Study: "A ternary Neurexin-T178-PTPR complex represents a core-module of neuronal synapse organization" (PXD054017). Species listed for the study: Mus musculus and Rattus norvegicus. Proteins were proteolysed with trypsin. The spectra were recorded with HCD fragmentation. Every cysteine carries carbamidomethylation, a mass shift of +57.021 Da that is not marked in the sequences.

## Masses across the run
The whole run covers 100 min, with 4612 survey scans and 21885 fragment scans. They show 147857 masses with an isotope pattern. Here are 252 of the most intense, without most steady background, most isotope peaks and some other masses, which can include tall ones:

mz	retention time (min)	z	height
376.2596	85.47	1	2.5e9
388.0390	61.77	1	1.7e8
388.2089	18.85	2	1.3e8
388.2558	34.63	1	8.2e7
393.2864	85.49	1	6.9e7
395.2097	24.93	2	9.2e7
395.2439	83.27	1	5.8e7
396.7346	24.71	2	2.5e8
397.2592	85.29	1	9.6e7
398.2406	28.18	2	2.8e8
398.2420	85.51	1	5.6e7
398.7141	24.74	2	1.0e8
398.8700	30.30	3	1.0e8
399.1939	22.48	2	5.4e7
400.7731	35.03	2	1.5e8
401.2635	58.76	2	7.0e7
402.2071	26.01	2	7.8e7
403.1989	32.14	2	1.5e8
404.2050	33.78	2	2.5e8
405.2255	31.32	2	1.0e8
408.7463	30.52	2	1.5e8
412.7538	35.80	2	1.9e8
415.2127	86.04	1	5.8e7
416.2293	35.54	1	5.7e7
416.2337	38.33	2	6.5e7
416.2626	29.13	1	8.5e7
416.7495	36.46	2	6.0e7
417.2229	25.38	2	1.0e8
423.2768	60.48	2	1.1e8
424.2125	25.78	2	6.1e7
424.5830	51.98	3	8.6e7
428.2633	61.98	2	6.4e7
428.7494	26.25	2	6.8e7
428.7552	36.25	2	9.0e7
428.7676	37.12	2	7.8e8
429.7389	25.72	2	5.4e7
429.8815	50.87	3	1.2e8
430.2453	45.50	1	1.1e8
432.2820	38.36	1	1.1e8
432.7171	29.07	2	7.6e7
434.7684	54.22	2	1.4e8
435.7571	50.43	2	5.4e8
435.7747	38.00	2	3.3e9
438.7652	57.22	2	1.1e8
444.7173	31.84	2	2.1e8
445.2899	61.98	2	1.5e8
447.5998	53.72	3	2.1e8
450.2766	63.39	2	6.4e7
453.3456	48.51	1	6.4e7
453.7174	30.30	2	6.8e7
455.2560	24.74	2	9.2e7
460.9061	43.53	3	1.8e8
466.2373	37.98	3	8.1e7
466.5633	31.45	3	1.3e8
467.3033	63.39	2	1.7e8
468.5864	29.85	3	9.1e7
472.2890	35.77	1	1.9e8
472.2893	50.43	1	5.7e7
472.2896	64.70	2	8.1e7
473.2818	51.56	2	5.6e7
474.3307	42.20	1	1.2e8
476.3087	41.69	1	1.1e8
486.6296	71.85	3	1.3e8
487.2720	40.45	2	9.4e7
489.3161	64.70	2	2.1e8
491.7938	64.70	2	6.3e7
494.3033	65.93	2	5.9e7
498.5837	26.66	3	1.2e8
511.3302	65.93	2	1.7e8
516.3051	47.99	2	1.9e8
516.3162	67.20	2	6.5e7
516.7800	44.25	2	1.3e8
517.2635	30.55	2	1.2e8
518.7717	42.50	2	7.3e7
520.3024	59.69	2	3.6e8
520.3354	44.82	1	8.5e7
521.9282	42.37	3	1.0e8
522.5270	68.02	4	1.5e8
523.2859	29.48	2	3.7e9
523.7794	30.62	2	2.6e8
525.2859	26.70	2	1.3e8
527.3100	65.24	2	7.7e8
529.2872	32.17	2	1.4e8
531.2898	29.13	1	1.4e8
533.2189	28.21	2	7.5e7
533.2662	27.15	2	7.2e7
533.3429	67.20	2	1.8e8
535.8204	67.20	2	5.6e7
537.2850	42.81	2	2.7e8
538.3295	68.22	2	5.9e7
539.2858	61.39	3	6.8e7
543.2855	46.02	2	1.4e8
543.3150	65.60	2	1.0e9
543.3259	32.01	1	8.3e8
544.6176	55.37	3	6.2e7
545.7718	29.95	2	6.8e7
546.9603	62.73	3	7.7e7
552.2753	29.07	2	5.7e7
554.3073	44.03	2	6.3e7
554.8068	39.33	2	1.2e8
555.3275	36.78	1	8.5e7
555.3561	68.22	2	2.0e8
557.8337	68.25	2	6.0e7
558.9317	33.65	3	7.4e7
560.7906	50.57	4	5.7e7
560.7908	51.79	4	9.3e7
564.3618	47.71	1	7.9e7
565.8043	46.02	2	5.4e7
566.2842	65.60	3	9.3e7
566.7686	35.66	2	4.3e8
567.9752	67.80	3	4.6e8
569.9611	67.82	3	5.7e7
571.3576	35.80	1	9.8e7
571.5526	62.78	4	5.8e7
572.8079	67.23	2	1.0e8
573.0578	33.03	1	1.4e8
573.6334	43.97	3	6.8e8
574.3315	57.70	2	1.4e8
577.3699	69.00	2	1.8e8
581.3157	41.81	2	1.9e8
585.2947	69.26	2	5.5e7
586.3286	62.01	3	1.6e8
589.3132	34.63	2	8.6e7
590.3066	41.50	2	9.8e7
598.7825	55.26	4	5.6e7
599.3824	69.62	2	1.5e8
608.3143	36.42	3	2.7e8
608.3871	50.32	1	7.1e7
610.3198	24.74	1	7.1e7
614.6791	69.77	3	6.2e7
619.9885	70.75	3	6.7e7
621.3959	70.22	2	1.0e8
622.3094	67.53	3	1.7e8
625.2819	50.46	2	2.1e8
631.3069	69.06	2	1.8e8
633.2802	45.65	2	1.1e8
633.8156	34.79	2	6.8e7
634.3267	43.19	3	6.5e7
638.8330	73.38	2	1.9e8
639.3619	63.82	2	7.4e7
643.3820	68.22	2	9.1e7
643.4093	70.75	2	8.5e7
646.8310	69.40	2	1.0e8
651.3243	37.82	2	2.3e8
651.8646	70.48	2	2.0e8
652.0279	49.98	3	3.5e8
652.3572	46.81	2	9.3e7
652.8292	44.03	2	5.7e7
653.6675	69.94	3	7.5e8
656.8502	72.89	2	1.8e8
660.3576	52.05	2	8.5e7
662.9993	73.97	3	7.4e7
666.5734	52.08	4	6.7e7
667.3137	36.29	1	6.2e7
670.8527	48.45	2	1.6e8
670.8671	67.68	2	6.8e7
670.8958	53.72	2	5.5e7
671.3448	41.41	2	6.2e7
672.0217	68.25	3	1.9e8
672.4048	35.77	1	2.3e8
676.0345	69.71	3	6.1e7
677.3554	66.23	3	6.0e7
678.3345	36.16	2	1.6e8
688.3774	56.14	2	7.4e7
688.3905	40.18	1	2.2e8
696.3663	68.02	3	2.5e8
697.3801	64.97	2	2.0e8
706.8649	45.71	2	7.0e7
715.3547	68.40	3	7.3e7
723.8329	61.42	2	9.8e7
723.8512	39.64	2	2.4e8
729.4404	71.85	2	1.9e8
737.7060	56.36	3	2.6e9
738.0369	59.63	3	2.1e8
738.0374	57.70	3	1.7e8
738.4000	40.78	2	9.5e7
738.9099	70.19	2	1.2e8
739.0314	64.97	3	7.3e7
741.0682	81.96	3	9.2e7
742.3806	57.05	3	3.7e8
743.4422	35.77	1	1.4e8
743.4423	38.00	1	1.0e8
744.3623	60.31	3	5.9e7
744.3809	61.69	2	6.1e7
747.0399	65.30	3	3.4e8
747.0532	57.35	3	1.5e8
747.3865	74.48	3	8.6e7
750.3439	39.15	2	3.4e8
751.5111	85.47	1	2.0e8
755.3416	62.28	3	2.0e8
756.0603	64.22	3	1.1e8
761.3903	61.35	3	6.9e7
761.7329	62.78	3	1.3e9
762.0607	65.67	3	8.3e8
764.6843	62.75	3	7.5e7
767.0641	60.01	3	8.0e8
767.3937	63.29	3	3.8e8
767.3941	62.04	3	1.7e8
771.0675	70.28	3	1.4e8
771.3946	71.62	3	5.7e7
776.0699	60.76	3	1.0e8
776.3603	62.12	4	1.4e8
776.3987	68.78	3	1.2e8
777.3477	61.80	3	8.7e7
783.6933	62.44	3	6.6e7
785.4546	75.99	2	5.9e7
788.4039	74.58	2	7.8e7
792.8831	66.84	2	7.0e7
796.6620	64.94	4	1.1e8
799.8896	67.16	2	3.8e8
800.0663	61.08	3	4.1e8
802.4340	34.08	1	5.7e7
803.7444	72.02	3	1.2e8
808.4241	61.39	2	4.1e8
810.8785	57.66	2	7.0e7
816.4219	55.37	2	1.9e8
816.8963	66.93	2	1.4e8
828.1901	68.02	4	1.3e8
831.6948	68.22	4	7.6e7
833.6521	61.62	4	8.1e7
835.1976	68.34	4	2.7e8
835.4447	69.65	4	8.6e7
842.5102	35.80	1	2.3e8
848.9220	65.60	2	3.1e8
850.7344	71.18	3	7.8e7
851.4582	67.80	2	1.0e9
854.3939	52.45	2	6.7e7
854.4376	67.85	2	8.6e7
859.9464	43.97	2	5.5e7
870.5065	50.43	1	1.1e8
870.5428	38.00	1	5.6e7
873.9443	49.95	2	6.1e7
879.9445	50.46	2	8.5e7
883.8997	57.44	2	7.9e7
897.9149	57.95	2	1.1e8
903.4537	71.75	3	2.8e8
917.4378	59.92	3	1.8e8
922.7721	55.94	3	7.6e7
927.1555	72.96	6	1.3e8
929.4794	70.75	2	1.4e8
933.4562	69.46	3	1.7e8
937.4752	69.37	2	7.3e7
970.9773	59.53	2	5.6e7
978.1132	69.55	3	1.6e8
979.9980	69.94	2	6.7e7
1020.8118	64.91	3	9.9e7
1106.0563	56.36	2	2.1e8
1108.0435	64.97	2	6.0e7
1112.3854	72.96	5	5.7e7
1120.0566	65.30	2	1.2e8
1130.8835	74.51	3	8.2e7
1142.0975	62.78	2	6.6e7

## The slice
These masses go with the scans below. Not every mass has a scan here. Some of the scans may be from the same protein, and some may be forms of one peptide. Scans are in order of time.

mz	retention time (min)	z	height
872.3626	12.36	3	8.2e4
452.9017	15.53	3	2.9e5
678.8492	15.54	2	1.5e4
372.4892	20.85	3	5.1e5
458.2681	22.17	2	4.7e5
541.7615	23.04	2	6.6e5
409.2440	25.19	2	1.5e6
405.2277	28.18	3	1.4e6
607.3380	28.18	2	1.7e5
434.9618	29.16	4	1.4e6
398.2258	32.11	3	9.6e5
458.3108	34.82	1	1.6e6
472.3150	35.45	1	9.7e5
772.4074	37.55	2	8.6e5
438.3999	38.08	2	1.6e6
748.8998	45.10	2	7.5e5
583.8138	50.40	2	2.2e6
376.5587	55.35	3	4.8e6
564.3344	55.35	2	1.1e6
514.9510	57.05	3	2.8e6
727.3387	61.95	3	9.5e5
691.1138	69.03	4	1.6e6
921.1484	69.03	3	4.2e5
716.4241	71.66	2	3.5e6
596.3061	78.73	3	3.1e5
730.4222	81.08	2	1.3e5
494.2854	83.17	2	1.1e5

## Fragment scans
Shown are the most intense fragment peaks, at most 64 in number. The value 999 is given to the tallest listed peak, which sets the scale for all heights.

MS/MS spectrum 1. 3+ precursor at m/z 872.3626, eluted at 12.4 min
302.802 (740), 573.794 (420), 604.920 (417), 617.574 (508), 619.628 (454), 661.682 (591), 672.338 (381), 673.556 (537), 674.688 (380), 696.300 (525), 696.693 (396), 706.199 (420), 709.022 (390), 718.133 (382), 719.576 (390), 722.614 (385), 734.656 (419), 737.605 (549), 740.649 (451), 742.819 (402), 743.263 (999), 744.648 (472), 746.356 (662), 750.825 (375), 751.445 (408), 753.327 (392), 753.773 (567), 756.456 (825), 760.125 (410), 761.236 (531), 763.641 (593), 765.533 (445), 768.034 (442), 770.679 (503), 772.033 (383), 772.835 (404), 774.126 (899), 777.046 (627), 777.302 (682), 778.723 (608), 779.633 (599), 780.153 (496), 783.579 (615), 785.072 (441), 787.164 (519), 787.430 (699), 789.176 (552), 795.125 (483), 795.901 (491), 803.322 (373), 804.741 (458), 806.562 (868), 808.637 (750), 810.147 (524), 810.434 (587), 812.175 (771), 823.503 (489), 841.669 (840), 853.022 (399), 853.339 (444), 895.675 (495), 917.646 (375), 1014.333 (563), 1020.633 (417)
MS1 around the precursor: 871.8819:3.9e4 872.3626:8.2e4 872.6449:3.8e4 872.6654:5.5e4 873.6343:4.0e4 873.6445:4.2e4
ID: no reliable match

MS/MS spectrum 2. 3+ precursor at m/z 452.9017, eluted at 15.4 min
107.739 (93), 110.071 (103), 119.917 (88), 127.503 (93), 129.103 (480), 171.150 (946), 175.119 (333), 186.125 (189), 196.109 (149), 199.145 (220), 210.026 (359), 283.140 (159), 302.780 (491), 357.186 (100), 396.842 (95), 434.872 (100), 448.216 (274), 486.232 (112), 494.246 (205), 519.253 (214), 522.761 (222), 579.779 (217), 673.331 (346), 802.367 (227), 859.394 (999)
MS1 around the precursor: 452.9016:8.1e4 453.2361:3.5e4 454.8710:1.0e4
ID: VVNGKGEGPASADR
Conf.: very high
Source protein: Neuronal cell adhesion molecule (Nrcam, P97686, Rattus norvegicus)
Explained peaks: 171.150: a2, 175.119: y1, 186.125: internal GK, 199.145: b2, 357.186: internal NGKG, 448.216: y4, 494.246: y10++, 519.253: y5, 522.761: y11++, 579.779: y12++, 673.331: y7, 802.367: y8, 859.394: y9

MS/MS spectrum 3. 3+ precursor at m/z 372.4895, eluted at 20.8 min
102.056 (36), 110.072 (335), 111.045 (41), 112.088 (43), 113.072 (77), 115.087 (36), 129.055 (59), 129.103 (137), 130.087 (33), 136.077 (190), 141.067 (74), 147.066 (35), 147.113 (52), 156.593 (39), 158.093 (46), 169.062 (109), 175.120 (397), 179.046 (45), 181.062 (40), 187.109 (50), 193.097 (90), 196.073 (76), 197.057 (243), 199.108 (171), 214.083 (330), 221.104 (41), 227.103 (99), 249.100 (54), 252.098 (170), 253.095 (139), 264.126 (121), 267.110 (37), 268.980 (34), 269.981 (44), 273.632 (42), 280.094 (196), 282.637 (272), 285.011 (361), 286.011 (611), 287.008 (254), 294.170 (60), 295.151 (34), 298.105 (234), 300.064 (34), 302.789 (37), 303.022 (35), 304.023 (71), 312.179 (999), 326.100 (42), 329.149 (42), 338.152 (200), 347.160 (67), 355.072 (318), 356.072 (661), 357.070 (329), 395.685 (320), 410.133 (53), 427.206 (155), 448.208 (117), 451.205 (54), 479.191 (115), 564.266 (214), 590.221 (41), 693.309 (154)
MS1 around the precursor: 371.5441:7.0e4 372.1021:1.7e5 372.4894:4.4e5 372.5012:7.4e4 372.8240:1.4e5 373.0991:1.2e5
ID: no reliable match

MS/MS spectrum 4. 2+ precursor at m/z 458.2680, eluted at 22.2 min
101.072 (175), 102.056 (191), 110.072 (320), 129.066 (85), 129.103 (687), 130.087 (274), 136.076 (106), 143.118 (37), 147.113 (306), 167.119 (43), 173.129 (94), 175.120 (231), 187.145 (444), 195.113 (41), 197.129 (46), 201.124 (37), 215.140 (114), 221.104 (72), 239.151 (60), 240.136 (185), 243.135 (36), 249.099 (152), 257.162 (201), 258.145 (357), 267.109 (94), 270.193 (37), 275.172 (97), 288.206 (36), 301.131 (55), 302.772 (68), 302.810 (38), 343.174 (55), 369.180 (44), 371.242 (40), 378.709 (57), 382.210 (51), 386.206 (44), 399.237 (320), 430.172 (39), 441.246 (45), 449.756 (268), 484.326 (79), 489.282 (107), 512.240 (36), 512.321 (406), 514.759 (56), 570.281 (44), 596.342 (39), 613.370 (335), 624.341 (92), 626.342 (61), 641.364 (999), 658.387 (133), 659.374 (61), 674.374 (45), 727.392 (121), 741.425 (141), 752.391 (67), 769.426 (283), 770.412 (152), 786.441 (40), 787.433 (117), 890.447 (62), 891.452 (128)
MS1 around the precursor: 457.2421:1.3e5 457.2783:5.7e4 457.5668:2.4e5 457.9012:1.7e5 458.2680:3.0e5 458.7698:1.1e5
ID: RIELEQK
Conf.: very high
Source protein: Plasma membrane calcium-transporting ATPase 4 (Atp2b4, Q64542, Rattus norvegicus) (or a close relative)
Explained peaks: 101.072: immonium Q, 102.056: immonium E, 129.103: y1-H2O, 130.087: y1-NH3, 147.113: y1, 243.135: internal IE, 257.162: y2-H2O, 258.145: y2-NH3, 270.193: b2, 275.172: y2, 371.242: a3, 382.210: b3-NH3, 386.206: y3-H2O, 399.237: b3, 449.756: parent-NH3++, 484.326: a4, 512.321: b4, 613.370: a5, 624.341: b5-NH3, 641.364: b5, 741.425: a6, 752.391: b6-NH3, 769.426: b6
Likely also present: TLEHYTHNTVR (3+), giving 175.120: y1, 215.140: b2, 489.282: y4, 626.342: y5, 727.392: y6, 890.447: y7

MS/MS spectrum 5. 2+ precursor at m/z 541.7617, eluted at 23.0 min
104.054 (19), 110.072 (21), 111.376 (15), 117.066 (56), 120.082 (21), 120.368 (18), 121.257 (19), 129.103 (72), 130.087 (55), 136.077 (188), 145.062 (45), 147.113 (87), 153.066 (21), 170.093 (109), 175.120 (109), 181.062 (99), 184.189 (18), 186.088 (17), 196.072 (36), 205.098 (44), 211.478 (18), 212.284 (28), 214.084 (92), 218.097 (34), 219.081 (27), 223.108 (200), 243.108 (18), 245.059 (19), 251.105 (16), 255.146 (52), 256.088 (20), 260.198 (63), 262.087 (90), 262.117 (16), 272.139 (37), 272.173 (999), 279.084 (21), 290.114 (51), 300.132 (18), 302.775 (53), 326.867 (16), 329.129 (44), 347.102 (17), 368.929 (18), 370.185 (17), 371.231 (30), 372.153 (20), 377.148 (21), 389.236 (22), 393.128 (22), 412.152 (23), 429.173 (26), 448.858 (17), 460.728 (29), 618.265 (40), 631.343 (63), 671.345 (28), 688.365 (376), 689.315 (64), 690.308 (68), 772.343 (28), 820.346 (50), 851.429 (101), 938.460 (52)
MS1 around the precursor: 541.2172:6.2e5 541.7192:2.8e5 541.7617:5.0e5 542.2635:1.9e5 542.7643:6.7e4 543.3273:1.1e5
ID: GSSYGNQELK
Conf.: very high
Source protein: 1-acylglycerol-3-phosphate O-acyltransferase 3 (Predicted), isoform CRA_b (Agpat3, A6JK33, Rattus norvegicus)
Explained peaks: 117.066: a2, 129.103: y1-H2O, 130.087: y1-NH3, 136.077: immonium Y, 145.062: b2, 147.113: y1, 214.084: b3-H2O, 260.198: y2, 300.132: internal GNQ, 371.231: y3-H2O, 372.153: internal NQE, 377.148: b4-H2O, 429.173: internal GNQE, 460.728: y8-H2O++, 631.343: y5, 671.345: y6-NH3, 688.365: y6, 851.429: y7, 938.460: y8

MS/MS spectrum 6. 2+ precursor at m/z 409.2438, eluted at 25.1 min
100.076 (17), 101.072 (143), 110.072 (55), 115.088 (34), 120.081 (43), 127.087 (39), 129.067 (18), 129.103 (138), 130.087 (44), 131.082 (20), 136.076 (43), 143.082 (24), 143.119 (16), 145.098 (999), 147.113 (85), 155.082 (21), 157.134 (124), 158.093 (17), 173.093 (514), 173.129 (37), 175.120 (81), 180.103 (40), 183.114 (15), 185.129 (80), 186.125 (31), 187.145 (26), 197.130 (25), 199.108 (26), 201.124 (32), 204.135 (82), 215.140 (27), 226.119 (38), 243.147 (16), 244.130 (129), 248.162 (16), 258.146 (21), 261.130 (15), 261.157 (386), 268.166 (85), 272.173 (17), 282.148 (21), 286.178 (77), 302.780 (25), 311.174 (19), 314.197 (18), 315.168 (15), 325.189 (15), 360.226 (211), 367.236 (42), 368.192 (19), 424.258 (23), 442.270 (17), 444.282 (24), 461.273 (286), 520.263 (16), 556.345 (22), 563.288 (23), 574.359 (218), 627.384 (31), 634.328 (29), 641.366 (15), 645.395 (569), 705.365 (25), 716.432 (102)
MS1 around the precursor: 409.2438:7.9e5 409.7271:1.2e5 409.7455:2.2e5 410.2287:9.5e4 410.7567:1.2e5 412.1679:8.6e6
ID: TAALTVGGK
Conf.: very high
Source protein: Large ribosomal subunit protein uL3m (Mrpl3_predicted, A6I2M5, Rattus norvegicus)
Explained peaks: 115.088: internal AA-CO, 129.103: y1-H2O, 130.087: y1-NH3, 143.082: internal AA, 145.098: a2, 147.113: y1, 155.082: b2-H2O, 157.134: internal AL-CO, 173.093: b2, 173.129: internal TV-CO, 183.114: internal TV-H2O, 185.129: internal AL, 186.125: y2-H2O, 187.145: internal LT-CO, 197.130: internal LT-H2O, 201.124: internal TV, 204.135: y2, 215.140: internal LT, 226.119: b3-H2O, 243.147: y3-H2O, 244.130: b3, 258.146: internal TVG, 261.157: y3, 268.166: internal ALT-H2O, 286.178: internal ALT, 314.197: y7-H2O++, 315.168: internal TVGG, 360.226: y4, 461.273: y5, 556.345: y6-H2O, 574.359: y6, 627.384: y7-H2O, 645.395: y7, 716.432: y8

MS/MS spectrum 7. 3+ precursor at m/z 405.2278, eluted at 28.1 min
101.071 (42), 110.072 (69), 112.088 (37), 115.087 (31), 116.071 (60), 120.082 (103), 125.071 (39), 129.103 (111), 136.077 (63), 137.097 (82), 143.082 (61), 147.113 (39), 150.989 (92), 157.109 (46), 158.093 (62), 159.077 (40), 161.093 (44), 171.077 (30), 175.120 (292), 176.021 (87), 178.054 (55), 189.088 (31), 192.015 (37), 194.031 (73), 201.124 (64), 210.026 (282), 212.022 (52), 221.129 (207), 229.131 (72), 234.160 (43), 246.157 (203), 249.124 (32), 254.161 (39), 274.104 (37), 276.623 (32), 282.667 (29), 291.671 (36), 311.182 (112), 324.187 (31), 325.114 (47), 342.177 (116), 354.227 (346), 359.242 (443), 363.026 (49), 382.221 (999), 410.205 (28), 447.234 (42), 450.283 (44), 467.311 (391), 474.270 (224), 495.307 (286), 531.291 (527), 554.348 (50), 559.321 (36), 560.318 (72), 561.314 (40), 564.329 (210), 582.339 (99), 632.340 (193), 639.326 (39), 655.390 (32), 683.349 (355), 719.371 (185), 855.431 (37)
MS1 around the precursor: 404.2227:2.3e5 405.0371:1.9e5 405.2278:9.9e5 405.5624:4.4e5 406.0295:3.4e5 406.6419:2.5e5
ID: RPGAISTGDIAR
Conf.: very high
Source protein: Large ribosomal subunit protein uL3m (Mrpl3_predicted, A6I2M5, Rattus norvegicus)
Explained peaks: 112.088: immonium R-NH3, 157.109: y1-H2O, 158.093: y1-NH3, 159.077: internal TG, 161.093: internal ST-CO, 171.077: internal ST-H2O, 175.120: y1, 189.088: internal ST, 201.124: internal IS, 229.131: y2-NH3, 246.157: y2, 254.161: b2, 274.104: internal TGD, 282.667: b6-H2O++, 291.671: b6++, 311.182: b3, 354.227: a4, 359.242: y3, 382.221: b4, 467.311: a5, 474.270: y4, 495.307: b5, 531.291: y5, 554.348: a6, 564.329: b6-H2O, 582.339: b6, 632.340: y6, 719.371: y7, 855.431: b9

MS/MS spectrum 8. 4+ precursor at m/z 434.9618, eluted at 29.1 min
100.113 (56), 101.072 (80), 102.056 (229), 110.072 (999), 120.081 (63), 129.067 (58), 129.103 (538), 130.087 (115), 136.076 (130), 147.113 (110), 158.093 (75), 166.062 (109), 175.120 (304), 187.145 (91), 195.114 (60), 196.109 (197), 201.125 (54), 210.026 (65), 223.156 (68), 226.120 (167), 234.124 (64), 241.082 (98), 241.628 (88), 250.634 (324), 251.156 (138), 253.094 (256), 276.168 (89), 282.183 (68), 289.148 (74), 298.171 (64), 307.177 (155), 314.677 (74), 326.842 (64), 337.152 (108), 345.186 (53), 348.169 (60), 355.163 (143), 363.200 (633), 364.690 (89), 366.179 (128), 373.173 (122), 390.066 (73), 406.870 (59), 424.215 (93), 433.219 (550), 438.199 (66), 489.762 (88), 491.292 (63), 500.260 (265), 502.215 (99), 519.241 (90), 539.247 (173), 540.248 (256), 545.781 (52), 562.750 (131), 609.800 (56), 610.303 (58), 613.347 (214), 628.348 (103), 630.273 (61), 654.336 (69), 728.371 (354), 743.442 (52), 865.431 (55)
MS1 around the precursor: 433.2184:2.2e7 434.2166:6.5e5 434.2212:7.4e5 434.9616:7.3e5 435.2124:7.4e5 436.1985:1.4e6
ID: [Formyl]-SKEEQELHDIHSTR
Conf.: high
Source protein: Neuronal membrane glycoprotein M6-a (Gpm6a, Q812E9, Rattus norvegicus)
Explained peaks: 101.072: immonium Q, 102.056: immonium E, 110.072: immonium H, 158.093: y1-NH3, 175.120: y1, 226.120: b2-H2O, 241.628: y4-H2O++, 250.634: y4++, 253.094: internal HD, 276.168: y2, 289.148: y7+++, 298.171: y5-H2O++, 307.177: y5++, 326.842: y8+++, 345.186: y3-H2O, 355.163: b3-H2O, 363.200: y3, 364.690: y6++, 366.179: internal LHD, 373.173: b3, 424.215: y7-H2O++, 433.219: y7++, 489.762: y8++, 500.260: y4, 502.215: b4, 562.750: b9++, 609.800: y10-NH3++, 610.303: y10-NH3++ isotope, 613.347: y5, 630.273: b5, 728.371: y6, 865.431: y7

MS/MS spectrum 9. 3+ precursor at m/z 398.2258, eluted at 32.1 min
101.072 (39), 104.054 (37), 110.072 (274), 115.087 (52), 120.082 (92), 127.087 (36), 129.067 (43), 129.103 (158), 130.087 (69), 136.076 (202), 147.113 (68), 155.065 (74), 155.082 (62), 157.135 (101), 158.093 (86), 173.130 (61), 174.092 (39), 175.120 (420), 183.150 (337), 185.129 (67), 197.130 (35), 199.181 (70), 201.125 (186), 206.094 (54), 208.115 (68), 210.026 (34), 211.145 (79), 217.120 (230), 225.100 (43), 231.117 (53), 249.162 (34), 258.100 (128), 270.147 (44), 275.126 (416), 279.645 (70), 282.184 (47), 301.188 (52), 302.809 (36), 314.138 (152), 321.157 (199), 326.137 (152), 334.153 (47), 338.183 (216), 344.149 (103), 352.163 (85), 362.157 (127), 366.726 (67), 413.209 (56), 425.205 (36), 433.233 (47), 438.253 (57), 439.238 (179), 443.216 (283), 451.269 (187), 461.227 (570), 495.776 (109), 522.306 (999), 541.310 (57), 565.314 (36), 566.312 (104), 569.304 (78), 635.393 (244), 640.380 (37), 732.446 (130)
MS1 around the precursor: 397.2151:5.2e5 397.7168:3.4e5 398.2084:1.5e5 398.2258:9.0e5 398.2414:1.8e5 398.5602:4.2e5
ID: HHSVPIAIYR
Conf.: very high
Source protein: Neurexin-1-beta (Nrxn1, P0DI97, Mus musculus)
Explained peaks: 110.072: immonium H, 136.076: immonium Y, 157.135: internal IA-CO, 158.093: y1-NH3, 175.120: y1, 183.150: internal PI-CO, 185.129: internal IA, 197.130: internal VP, 211.145: internal PI, 225.100: internal HS, 231.117: b4++, 275.126: b2, 279.645: b5++, 282.184: internal PIA, 321.157: y2-NH3, 338.183: y2, 344.149: b3-H2O, 362.157: b3, 366.726: y6++, 433.233: a4, 443.216: b4-H2O, 451.269: y3, 461.227: b4, 522.306: y4, 635.393: y5, 732.446: y6

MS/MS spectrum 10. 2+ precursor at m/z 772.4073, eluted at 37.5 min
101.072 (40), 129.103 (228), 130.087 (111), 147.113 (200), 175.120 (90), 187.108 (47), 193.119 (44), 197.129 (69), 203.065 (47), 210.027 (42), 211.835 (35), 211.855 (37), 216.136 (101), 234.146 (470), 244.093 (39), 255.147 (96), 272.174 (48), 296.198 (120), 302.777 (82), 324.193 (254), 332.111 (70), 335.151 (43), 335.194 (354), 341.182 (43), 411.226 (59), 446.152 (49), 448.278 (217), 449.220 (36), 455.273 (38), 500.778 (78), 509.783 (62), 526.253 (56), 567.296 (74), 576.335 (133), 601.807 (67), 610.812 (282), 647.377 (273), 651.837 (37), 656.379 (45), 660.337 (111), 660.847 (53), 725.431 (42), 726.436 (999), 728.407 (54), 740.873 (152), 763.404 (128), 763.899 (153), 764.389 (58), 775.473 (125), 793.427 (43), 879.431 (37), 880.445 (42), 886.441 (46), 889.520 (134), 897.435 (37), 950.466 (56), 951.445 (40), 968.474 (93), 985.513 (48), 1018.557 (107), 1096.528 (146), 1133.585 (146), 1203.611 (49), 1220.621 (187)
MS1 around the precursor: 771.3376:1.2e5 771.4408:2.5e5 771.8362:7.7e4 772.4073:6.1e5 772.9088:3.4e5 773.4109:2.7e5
ID: [Gln->pyro-Glu]-QLVSDENKAQLTSK
Conf.: very high
Source protein: Large ribosomal subunit protein uL3m (Mrpl3_predicted, A6I2M5, Rattus norvegicus)
Explained peaks: 101.072: immonium Q, 129.103: y1-H2O, 130.087: y1-NH3, 147.113: y1, 187.108: internal VS, 197.129: a2, 203.065: internal SD, 216.136: y2-H2O, 234.146: y2, 244.093: internal EN, 296.198: a3, 324.193: b3, 332.111: internal SDE, 335.194: y3, 411.226: b4, 446.152: internal SDEN, 448.278: y4, 449.220: b8++, 500.778: y9-H2O++, 509.783: y9++, 526.253: b5, 567.296: y10++, 576.335: y5, 601.807: y11-H2O++, 610.812: y11++, 647.377: y6, 651.837: y12-NH3++, 763.404: parent-H2O++, 763.899: parent-NH3++, 775.473: y7, 879.431: b8-H2O, 889.520: y8, 897.435: b8, 950.466: b9-H2O, 951.445: b9-NH3, 968.474: b9, 1018.557: y9, 1096.528: b10, 1133.585: y10, 1220.621: y11

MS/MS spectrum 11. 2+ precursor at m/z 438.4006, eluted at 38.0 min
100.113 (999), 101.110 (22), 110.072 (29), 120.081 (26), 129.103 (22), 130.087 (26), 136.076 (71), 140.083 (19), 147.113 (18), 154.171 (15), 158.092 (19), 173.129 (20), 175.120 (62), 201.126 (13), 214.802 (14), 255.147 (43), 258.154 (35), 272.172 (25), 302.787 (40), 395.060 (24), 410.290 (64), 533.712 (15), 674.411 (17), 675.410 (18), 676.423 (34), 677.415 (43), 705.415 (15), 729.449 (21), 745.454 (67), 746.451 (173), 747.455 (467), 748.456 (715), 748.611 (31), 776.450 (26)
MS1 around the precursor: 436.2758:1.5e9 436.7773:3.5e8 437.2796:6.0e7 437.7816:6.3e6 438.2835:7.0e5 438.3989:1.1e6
ID: no reliable match

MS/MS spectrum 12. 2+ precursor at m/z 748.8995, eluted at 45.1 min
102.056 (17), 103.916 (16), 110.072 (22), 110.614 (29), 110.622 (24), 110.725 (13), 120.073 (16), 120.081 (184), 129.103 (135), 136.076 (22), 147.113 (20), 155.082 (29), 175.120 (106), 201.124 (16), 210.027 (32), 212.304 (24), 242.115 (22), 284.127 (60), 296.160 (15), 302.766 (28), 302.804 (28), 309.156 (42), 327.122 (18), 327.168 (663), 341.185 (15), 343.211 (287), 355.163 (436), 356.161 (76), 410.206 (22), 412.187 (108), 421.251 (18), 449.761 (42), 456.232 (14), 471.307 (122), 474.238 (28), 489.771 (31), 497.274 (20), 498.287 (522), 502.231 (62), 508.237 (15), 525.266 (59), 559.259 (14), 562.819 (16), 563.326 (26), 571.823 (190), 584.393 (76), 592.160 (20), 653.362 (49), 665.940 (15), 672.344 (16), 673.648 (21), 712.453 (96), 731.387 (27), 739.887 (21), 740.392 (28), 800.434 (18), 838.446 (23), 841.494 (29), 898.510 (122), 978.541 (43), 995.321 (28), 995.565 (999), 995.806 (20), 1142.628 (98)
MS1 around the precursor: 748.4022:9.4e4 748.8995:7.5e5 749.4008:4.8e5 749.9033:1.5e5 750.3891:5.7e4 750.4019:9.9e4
ID: [Gln->pyro-Glu]-QSGVFPGEQIKPAR
Conf.: very high
Source protein: 1-acylglycerol-3-phosphate O-acyltransferase 3 (Predicted), isoform CRA_b (Agpat3, A6JK33, Rattus norvegicus)
Explained peaks: 102.056: immonium E, 120.081: immonium F, 155.082: internal PG, 175.120: y1, 284.127: internal PGE, 327.168: a4, 343.211: y3, 355.163: b4, 412.187: internal PGEQ, 421.251: y7++, 449.761: y8++, 471.307: y4, 474.238: a5, 489.771: y9-NH3++, 498.287: y9++, 502.231: b5, 525.266: internal PGEQI, 562.819: y10-H2O++, 571.823: y10++, 584.393: y5, 653.362: internal PGEQIK, 712.453: y6, 739.887: parent-H2O++, 740.392: parent-NH3++, 841.494: y7, 898.510: y8, 978.541: y9-NH3, 995.565: y9, 1142.628: y10

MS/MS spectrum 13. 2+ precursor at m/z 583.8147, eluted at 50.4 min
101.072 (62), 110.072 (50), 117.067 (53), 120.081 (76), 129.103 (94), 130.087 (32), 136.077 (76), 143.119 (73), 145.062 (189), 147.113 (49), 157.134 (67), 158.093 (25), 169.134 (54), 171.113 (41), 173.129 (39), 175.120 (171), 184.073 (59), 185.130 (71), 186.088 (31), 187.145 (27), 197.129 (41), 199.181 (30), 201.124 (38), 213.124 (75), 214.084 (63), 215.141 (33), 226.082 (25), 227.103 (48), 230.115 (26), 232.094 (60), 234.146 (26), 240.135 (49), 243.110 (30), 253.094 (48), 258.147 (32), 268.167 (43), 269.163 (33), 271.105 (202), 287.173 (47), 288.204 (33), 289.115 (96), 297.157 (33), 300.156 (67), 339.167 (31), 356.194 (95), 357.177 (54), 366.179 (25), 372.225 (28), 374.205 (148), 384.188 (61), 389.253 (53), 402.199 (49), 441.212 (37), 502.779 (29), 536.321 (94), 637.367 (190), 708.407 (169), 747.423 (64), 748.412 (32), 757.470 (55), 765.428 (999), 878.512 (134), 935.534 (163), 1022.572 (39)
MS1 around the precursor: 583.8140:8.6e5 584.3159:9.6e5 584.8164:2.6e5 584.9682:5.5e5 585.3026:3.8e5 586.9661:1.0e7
ID: SGSGLGATFTLR
Conf.: very high
Source protein: Large ribosomal subunit protein bL19m (Mrpl19, A6IAH2, Rattus norvegicus)
Explained peaks: 117.067: a2, 120.081: immonium F, 143.119: internal GL-CO, 145.062: b2, 158.093: y1-NH3, 171.113: internal GL, 175.120: y1, 187.145: internal TL-CO, 197.129: internal TL-H2O, 214.084: b3-H2O, 215.141: internal TL, 230.115: internal GAT, 232.094: b3, 240.135: internal SGL-H2O, 258.147: internal SGL, 271.105: b4-H2O, 288.204: y2, 289.115: b4, 372.225: y3-NH3, 374.205: a5, 384.188: b5-H2O, 389.253: y3, 402.199: b5, 441.212: b6-H2O, 502.779: y10-H2O++, 536.321: y4, 637.367: y5, 708.407: y6, 747.423: y7-H2O, 765.428: y7, 878.512: y8, 935.534: y9, 1022.572: y10

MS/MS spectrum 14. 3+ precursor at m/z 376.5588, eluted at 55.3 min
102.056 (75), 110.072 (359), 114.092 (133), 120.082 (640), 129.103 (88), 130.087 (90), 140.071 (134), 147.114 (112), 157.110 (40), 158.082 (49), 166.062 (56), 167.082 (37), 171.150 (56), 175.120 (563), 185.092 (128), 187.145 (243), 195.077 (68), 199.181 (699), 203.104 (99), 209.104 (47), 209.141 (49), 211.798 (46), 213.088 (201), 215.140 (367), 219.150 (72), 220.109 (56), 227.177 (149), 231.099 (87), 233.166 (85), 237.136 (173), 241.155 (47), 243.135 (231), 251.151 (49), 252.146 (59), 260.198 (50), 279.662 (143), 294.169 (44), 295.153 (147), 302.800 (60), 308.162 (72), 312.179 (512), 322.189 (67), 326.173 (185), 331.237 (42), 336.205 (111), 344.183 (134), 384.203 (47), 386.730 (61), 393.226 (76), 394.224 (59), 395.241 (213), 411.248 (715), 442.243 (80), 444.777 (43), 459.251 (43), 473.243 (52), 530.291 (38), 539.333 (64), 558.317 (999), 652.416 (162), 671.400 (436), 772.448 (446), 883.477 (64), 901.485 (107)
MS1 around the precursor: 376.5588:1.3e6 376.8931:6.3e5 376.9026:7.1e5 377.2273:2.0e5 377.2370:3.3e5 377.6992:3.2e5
ID: LLETLFVHR
Conf.: very high
Source protein: Very-long-chain enoyl-CoA reductase (Tecr, Q9CY27, Mus musculus)
Explained peaks: 102.056: immonium E, 110.072: immonium H, 120.082: immonium F, 157.110: y1-H2O, 175.120: y1, 187.145: internal TL-CO, 199.181: a2, 203.104: internal ET-CO, 209.141: internal VH-CO, 213.088: internal ET-H2O, 215.140: internal TL, 227.177: b2, 231.099: internal ET, 237.136: internal VH, 243.135: internal LE, 279.662: y4++, 294.169: y2-H2O, 295.153: y2-NH3, 312.179: y2, 326.173: internal LET-H2O, 336.205: y5++, 344.183: internal LET, 384.203: internal FVH, 386.730: y6++, 394.224: y3-NH3, 411.248: y3, 442.243: y7-H2O++, 558.317: y4, 671.400: y5, 772.448: y6, 883.477: y7-H2O, 901.485: y7

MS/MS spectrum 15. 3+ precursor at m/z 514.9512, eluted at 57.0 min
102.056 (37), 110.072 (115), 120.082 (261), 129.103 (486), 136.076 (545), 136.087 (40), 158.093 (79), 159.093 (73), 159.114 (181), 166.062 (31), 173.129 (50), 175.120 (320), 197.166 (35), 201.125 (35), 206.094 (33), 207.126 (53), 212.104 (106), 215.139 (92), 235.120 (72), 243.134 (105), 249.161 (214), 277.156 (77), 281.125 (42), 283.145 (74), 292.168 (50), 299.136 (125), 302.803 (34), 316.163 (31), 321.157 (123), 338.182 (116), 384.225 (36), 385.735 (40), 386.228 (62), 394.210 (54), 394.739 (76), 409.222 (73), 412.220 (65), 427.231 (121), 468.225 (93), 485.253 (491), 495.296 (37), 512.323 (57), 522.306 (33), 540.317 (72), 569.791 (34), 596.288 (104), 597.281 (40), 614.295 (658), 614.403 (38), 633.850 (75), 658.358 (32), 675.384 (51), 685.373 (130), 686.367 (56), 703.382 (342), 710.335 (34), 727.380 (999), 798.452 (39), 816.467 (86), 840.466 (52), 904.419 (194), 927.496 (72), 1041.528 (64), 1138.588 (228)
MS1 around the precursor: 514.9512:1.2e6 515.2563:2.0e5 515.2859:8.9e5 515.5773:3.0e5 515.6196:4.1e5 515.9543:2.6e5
ID: LYKPNSILEFYR
Conf.: very high
Source protein: Large ribosomal subunit protein uL3m (Mrpl3_predicted, A6I2M5, Rattus norvegicus)
Explained peaks: 102.056: immonium E, 120.082: immonium F, 136.076: immonium Y, 158.093: y1-NH3, 173.129: internal SI-CO, 175.120: y1, 201.125: internal SI, 212.104: internal PN, 215.139: internal LE-CO, 243.134: internal LE, 249.161: a2, 277.156: b2, 292.168: internal YK, 299.136: y4-NH3++, 321.157: y2-NH3, 338.182: y2, 412.220: y6-NH3++, 427.231: internal KPNS, 468.225: y3-NH3, 485.253: y3, 596.288: y4-H2O, 614.295: y4, 633.850: y10++, 675.384: a6, 685.373: b6-H2O, 703.382: b6, 727.380: y5, 798.452: b7-H2O, 816.467: b7, 840.466: y6, 927.496: y7, 1041.528: y8, 1138.588: y9

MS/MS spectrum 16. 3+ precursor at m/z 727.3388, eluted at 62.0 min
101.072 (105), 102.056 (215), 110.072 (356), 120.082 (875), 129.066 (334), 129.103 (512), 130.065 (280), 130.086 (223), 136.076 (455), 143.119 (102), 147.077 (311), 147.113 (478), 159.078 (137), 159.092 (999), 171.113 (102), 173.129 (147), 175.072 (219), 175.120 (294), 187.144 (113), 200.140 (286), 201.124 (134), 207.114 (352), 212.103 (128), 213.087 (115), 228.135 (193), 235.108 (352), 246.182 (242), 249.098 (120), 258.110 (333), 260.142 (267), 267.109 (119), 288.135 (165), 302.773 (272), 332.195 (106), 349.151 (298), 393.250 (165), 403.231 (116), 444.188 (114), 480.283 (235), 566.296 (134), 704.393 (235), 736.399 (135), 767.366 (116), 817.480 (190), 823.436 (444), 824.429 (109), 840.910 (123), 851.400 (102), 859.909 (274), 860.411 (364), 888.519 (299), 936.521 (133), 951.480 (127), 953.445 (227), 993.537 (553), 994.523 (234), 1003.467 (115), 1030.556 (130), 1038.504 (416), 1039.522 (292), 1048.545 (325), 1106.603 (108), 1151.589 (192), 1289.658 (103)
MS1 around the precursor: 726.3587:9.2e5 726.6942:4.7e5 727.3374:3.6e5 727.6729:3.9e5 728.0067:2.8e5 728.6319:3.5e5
ID: SSTWWDEHLSEENVSFVK
Conf.: very high
Source protein: Large ribosomal subunit protein uL3m (Mrpl3_predicted, A6I2M5, Rattus norvegicus)
Explained peaks: 102.056: immonium E, 110.072: immonium H, 120.082: immonium F, 129.103: y1-H2O, 130.086: y1-NH3, 147.077: a2, 147.113: y1, 159.092: immonium W, 175.072: b2, 246.182: y2, 258.110: b3-H2O, 393.250: y3, 444.188: b4-H2O, 480.283: y4, 851.400: y14-NH3++, 859.909: y14++, 860.411: y14++ isotope, 951.480: y8, 1003.467: y16++, 1038.504: y9, 1151.589: y10

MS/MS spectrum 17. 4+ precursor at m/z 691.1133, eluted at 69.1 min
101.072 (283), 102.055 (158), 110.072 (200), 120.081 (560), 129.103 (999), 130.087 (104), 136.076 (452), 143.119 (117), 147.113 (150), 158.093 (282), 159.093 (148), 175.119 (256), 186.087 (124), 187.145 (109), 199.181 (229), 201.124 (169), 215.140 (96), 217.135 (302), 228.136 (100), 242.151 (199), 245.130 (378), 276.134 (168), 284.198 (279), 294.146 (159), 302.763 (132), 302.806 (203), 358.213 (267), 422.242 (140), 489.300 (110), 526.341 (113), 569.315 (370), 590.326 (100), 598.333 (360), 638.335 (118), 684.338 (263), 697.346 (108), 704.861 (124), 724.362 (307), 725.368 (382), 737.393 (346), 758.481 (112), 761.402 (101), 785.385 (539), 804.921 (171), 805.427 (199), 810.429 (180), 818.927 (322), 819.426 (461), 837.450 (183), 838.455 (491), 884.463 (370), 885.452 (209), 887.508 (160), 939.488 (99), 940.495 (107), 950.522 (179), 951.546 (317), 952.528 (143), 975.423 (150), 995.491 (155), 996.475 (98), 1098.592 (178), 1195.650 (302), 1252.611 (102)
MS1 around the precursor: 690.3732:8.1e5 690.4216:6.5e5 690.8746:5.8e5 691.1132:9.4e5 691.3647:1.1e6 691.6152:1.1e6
ID: DLKPENLLIDHQGYIQVTDFGFAK
Conf.: high
Source protein: cAMP-dependent protein kinase catalytic subunit beta (Prkacb, P68181, Mus musculus)
Explained peaks: 101.072: immonium Q, 102.055: immonium E, 110.072: immonium H, 120.081: immonium F, 129.103: y1-H2O, 130.087: y1-NH3, 136.076: immonium Y, 147.113: y1, 201.124: a2, 276.134: internal GFA, 422.242: y4, 569.315: y5, 684.338: y6, 697.346: b6, 737.393: b13++, 785.385: y7, 810.429: b7, 818.927: b14++, 819.426: b14++ isotope, 884.463: y8, 939.488: b16++, 995.491: y9-NH3

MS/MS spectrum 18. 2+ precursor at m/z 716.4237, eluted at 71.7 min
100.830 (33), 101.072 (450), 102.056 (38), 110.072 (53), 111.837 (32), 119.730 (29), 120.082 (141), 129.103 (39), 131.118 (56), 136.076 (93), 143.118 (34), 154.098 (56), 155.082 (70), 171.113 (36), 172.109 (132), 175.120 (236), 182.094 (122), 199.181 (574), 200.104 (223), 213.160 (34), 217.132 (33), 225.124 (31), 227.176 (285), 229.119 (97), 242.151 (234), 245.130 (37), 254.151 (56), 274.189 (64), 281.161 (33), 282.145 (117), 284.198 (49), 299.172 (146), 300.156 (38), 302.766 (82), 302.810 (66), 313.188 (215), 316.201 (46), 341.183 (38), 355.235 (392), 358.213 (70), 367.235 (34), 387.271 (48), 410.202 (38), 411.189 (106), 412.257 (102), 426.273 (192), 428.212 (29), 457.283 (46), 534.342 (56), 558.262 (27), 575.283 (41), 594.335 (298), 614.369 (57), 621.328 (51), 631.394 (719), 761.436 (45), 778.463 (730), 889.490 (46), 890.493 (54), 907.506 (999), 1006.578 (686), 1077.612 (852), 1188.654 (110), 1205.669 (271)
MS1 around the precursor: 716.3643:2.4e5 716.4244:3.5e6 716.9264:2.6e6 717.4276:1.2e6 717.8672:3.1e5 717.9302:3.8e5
ID: ILQAVEFPFLVR
Conf.: very high
Source protein: cAMP-dependent protein kinase catalytic subunit beta (Prkacb, P68181, Mus musculus)
Explained peaks: 101.072: immonium Q, 102.056: immonium E, 120.082: immonium F, 143.118: internal AV-CO, 171.113: internal AV, 172.109: internal QA-CO, 175.120: y1, 199.181: a2, 200.104: internal QA, 213.160: internal LV, 217.132: internal FP-CO, 227.176: b2, 229.119: internal VE, 242.151: internal LQ, 245.130: internal FP, 274.189: y2, 282.145: internal AVE-H2O, 299.172: internal QAV, 300.156: internal AVE, 313.188: internal LQA, 355.235: b3, 358.213: internal PFL, 387.271: y3, 412.257: internal LQAV, 426.273: b4, 428.212: internal QAVE, 457.283: internal PFLV, 534.342: y4, 594.335: y10-H2O++, 614.369: y5-NH3, 631.394: y5, 761.436: y6-NH3, 778.463: y6, 889.490: y7-H2O, 907.506: y7, 1006.578: y8, 1077.612: y9, 1188.654: y10-NH3, 1205.669: y10

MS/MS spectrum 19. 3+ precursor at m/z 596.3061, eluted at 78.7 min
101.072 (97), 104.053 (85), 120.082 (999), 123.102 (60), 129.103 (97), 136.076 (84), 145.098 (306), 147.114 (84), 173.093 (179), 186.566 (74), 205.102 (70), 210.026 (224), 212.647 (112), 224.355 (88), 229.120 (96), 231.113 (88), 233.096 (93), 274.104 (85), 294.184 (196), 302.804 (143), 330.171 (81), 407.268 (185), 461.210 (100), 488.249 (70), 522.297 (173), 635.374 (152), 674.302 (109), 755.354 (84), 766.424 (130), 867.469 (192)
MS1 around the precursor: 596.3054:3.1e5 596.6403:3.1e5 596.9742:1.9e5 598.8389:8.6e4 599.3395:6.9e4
ID: TAGDTLDVFTMIDIFK
Conf.: very high
Source protein: Neuronal membrane glycoprotein M6-a (Gpm6a, Q812E9, Rattus norvegicus)
Explained peaks: 104.053: immonium M, 120.082: immonium F, 129.103: y1-H2O, 145.098: a2, 147.114: y1, 173.093: b2, 205.102: internal TM-CO, 229.120: internal LD, 233.096: internal TM, 274.104: internal GDT, 294.184: y2, 407.268: y3, 461.210: internal TMID, 522.297: y4, 635.374: y5, 674.302: b7, 755.354: b8-H2O, 766.424: y6, 867.469: y7

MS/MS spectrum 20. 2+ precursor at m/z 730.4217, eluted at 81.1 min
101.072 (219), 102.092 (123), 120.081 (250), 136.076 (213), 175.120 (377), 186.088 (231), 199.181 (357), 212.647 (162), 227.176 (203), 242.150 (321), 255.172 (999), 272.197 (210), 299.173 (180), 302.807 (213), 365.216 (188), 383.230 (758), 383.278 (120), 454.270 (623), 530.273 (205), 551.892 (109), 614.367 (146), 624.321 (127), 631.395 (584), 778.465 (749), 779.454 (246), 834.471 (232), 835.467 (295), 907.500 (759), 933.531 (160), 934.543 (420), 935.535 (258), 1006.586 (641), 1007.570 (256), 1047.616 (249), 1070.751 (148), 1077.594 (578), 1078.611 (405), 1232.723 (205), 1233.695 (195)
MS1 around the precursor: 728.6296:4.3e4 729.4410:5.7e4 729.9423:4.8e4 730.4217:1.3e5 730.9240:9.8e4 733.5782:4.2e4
Compared with scan 18, the neutral mass is about 28.00 Da heavier. The peaks in common include that scan's y1, y5, y6, y7 and y8. Moved by the same mass: that scan's b2 to 255.172, b3 to 383.230, b4 to 454.270.
ID: [Formyl]-ILQAVEFPFLVR
Conf.: high
Source protein: cAMP-dependent protein kinase catalytic subunit beta (Prkacb, P68181, Mus musculus)
Explained peaks: 101.072: immonium Q, 120.081: immonium F, 175.120: y1, 227.176: a2, 242.150: internal LQ, 255.172: b2, 299.173: internal QAV, 365.216: b3-H2O, 383.230: b3, 454.270: b4, 614.367: y5-NH3, 631.395: y5, 778.465: y6, 907.500: y7, 1006.586: y8

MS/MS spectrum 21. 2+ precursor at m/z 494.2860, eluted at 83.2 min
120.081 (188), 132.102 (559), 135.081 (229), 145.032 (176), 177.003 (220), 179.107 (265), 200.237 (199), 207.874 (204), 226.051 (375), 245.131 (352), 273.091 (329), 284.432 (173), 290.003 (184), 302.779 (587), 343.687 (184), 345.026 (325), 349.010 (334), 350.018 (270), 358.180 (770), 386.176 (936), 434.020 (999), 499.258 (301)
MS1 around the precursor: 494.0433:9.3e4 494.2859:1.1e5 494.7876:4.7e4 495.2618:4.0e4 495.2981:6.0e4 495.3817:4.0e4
ID: [Formyl]-M[Oxidation]PIIPFLL
Conf.: low
Other possibilities: [Formyl]-MP[Oxidation]IIPFLL - very low
The doubt is over which residue is modified.
Source protein: Very-long-chain enoyl-CoA reductase (Tecr, Q9CY27, Mus musculus), if the peptide is right
Explained peaks (top candidate): 120.081: immonium F, 132.102: y1, 273.091: b2, 358.180: a3, 386.176: b3, 499.258: b4

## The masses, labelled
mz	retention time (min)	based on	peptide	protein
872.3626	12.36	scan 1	unassigned	-
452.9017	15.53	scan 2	VVNGKGEGPASADR	Nrcam
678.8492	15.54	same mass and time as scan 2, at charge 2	VVNGKGEGPASADR	Nrcam
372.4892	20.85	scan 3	unassigned	-
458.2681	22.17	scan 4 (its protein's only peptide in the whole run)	RIELEQK	Atp2b4 (or a close relative) (rests on one peptide)
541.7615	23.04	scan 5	GSSYGNQELK	Agpat3
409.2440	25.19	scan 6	TAALTVGGK	Large ribosomal subunit protein uL3m (A6I2M5)
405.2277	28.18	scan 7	RPGAISTGDIAR	Large ribosomal subunit protein uL3m (A6I2M5)
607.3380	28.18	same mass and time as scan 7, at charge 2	RPGAISTGDIAR	Large ribosomal subunit protein uL3m (A6I2M5)
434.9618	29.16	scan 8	[Formyl]-SKEEQELHDIHSTR	Gpm6a
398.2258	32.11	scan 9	HHSVPIAIYR	Nrxn1
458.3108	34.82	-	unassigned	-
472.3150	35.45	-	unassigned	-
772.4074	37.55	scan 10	[Gln->pyro-Glu]-QLVSDENKAQLTSK	Large ribosomal subunit protein uL3m (A6I2M5)
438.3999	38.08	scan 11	unassigned	-
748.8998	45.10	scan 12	[Gln->pyro-Glu]-QSGVFPGEQIKPAR	Agpat3
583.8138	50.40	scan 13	SGSGLGATFTLR	Mrpl19
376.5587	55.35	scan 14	LLETLFVHR	Tecr
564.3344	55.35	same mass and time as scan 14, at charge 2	LLETLFVHR	Tecr
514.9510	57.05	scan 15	LYKPNSILEFYR	Large ribosomal subunit protein uL3m (A6I2M5)
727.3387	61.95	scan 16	SSTWWDEHLSEENVSFVK	Large ribosomal subunit protein uL3m (A6I2M5)
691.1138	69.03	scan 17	DLKPENLLIDHQGYIQVTDFGFAK	Prkacb
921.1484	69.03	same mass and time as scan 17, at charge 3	DLKPENLLIDHQGYIQVTDFGFAK	Prkacb
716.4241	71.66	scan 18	ILQAVEFPFLVR	Prkacb
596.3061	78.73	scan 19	TAGDTLDVFTMIDIFK	Gpm6a
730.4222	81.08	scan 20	[Formyl]-ILQAVEFPFLVR	Prkacb
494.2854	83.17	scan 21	[Formyl]-M[Oxidation]PIIPFLL (uncertain)	Tecr, if the peptide is right

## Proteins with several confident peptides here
- Scans 5 and 12: 2 peptides of 1-acylglycerol-3-phosphate O-acyltransferase 3 (Predicted), isoform CRA_b (Agpat3, A6JK33, Rattus norvegicus). These scans cover residues 290-303 and 364-373 of its 376 residues.
- Scans 6, 7, 10, 15 and 16: 5 peptides of Large ribosomal subunit protein uL3m (Mrpl3_predicted, A6I2M5, Rattus norvegicus). These scans cover residues 45-76, 142-150, 155-166 and 239-250 of its 304 residues.
- Scans 8 and 19: 2 peptides of Neuronal membrane glycoprotein M6-a (Gpm6a, Q812E9, Rattus norvegicus). These scans cover residues 67-82 and 256-269 of its 278 residues.
- Scans 17, 18 and 20: 2 peptides of cAMP-dependent protein kinase catalytic subunit beta (Prkacb, P68181, Mus musculus). These scans cover residues 95-106 and 167-190 of its 351 residues.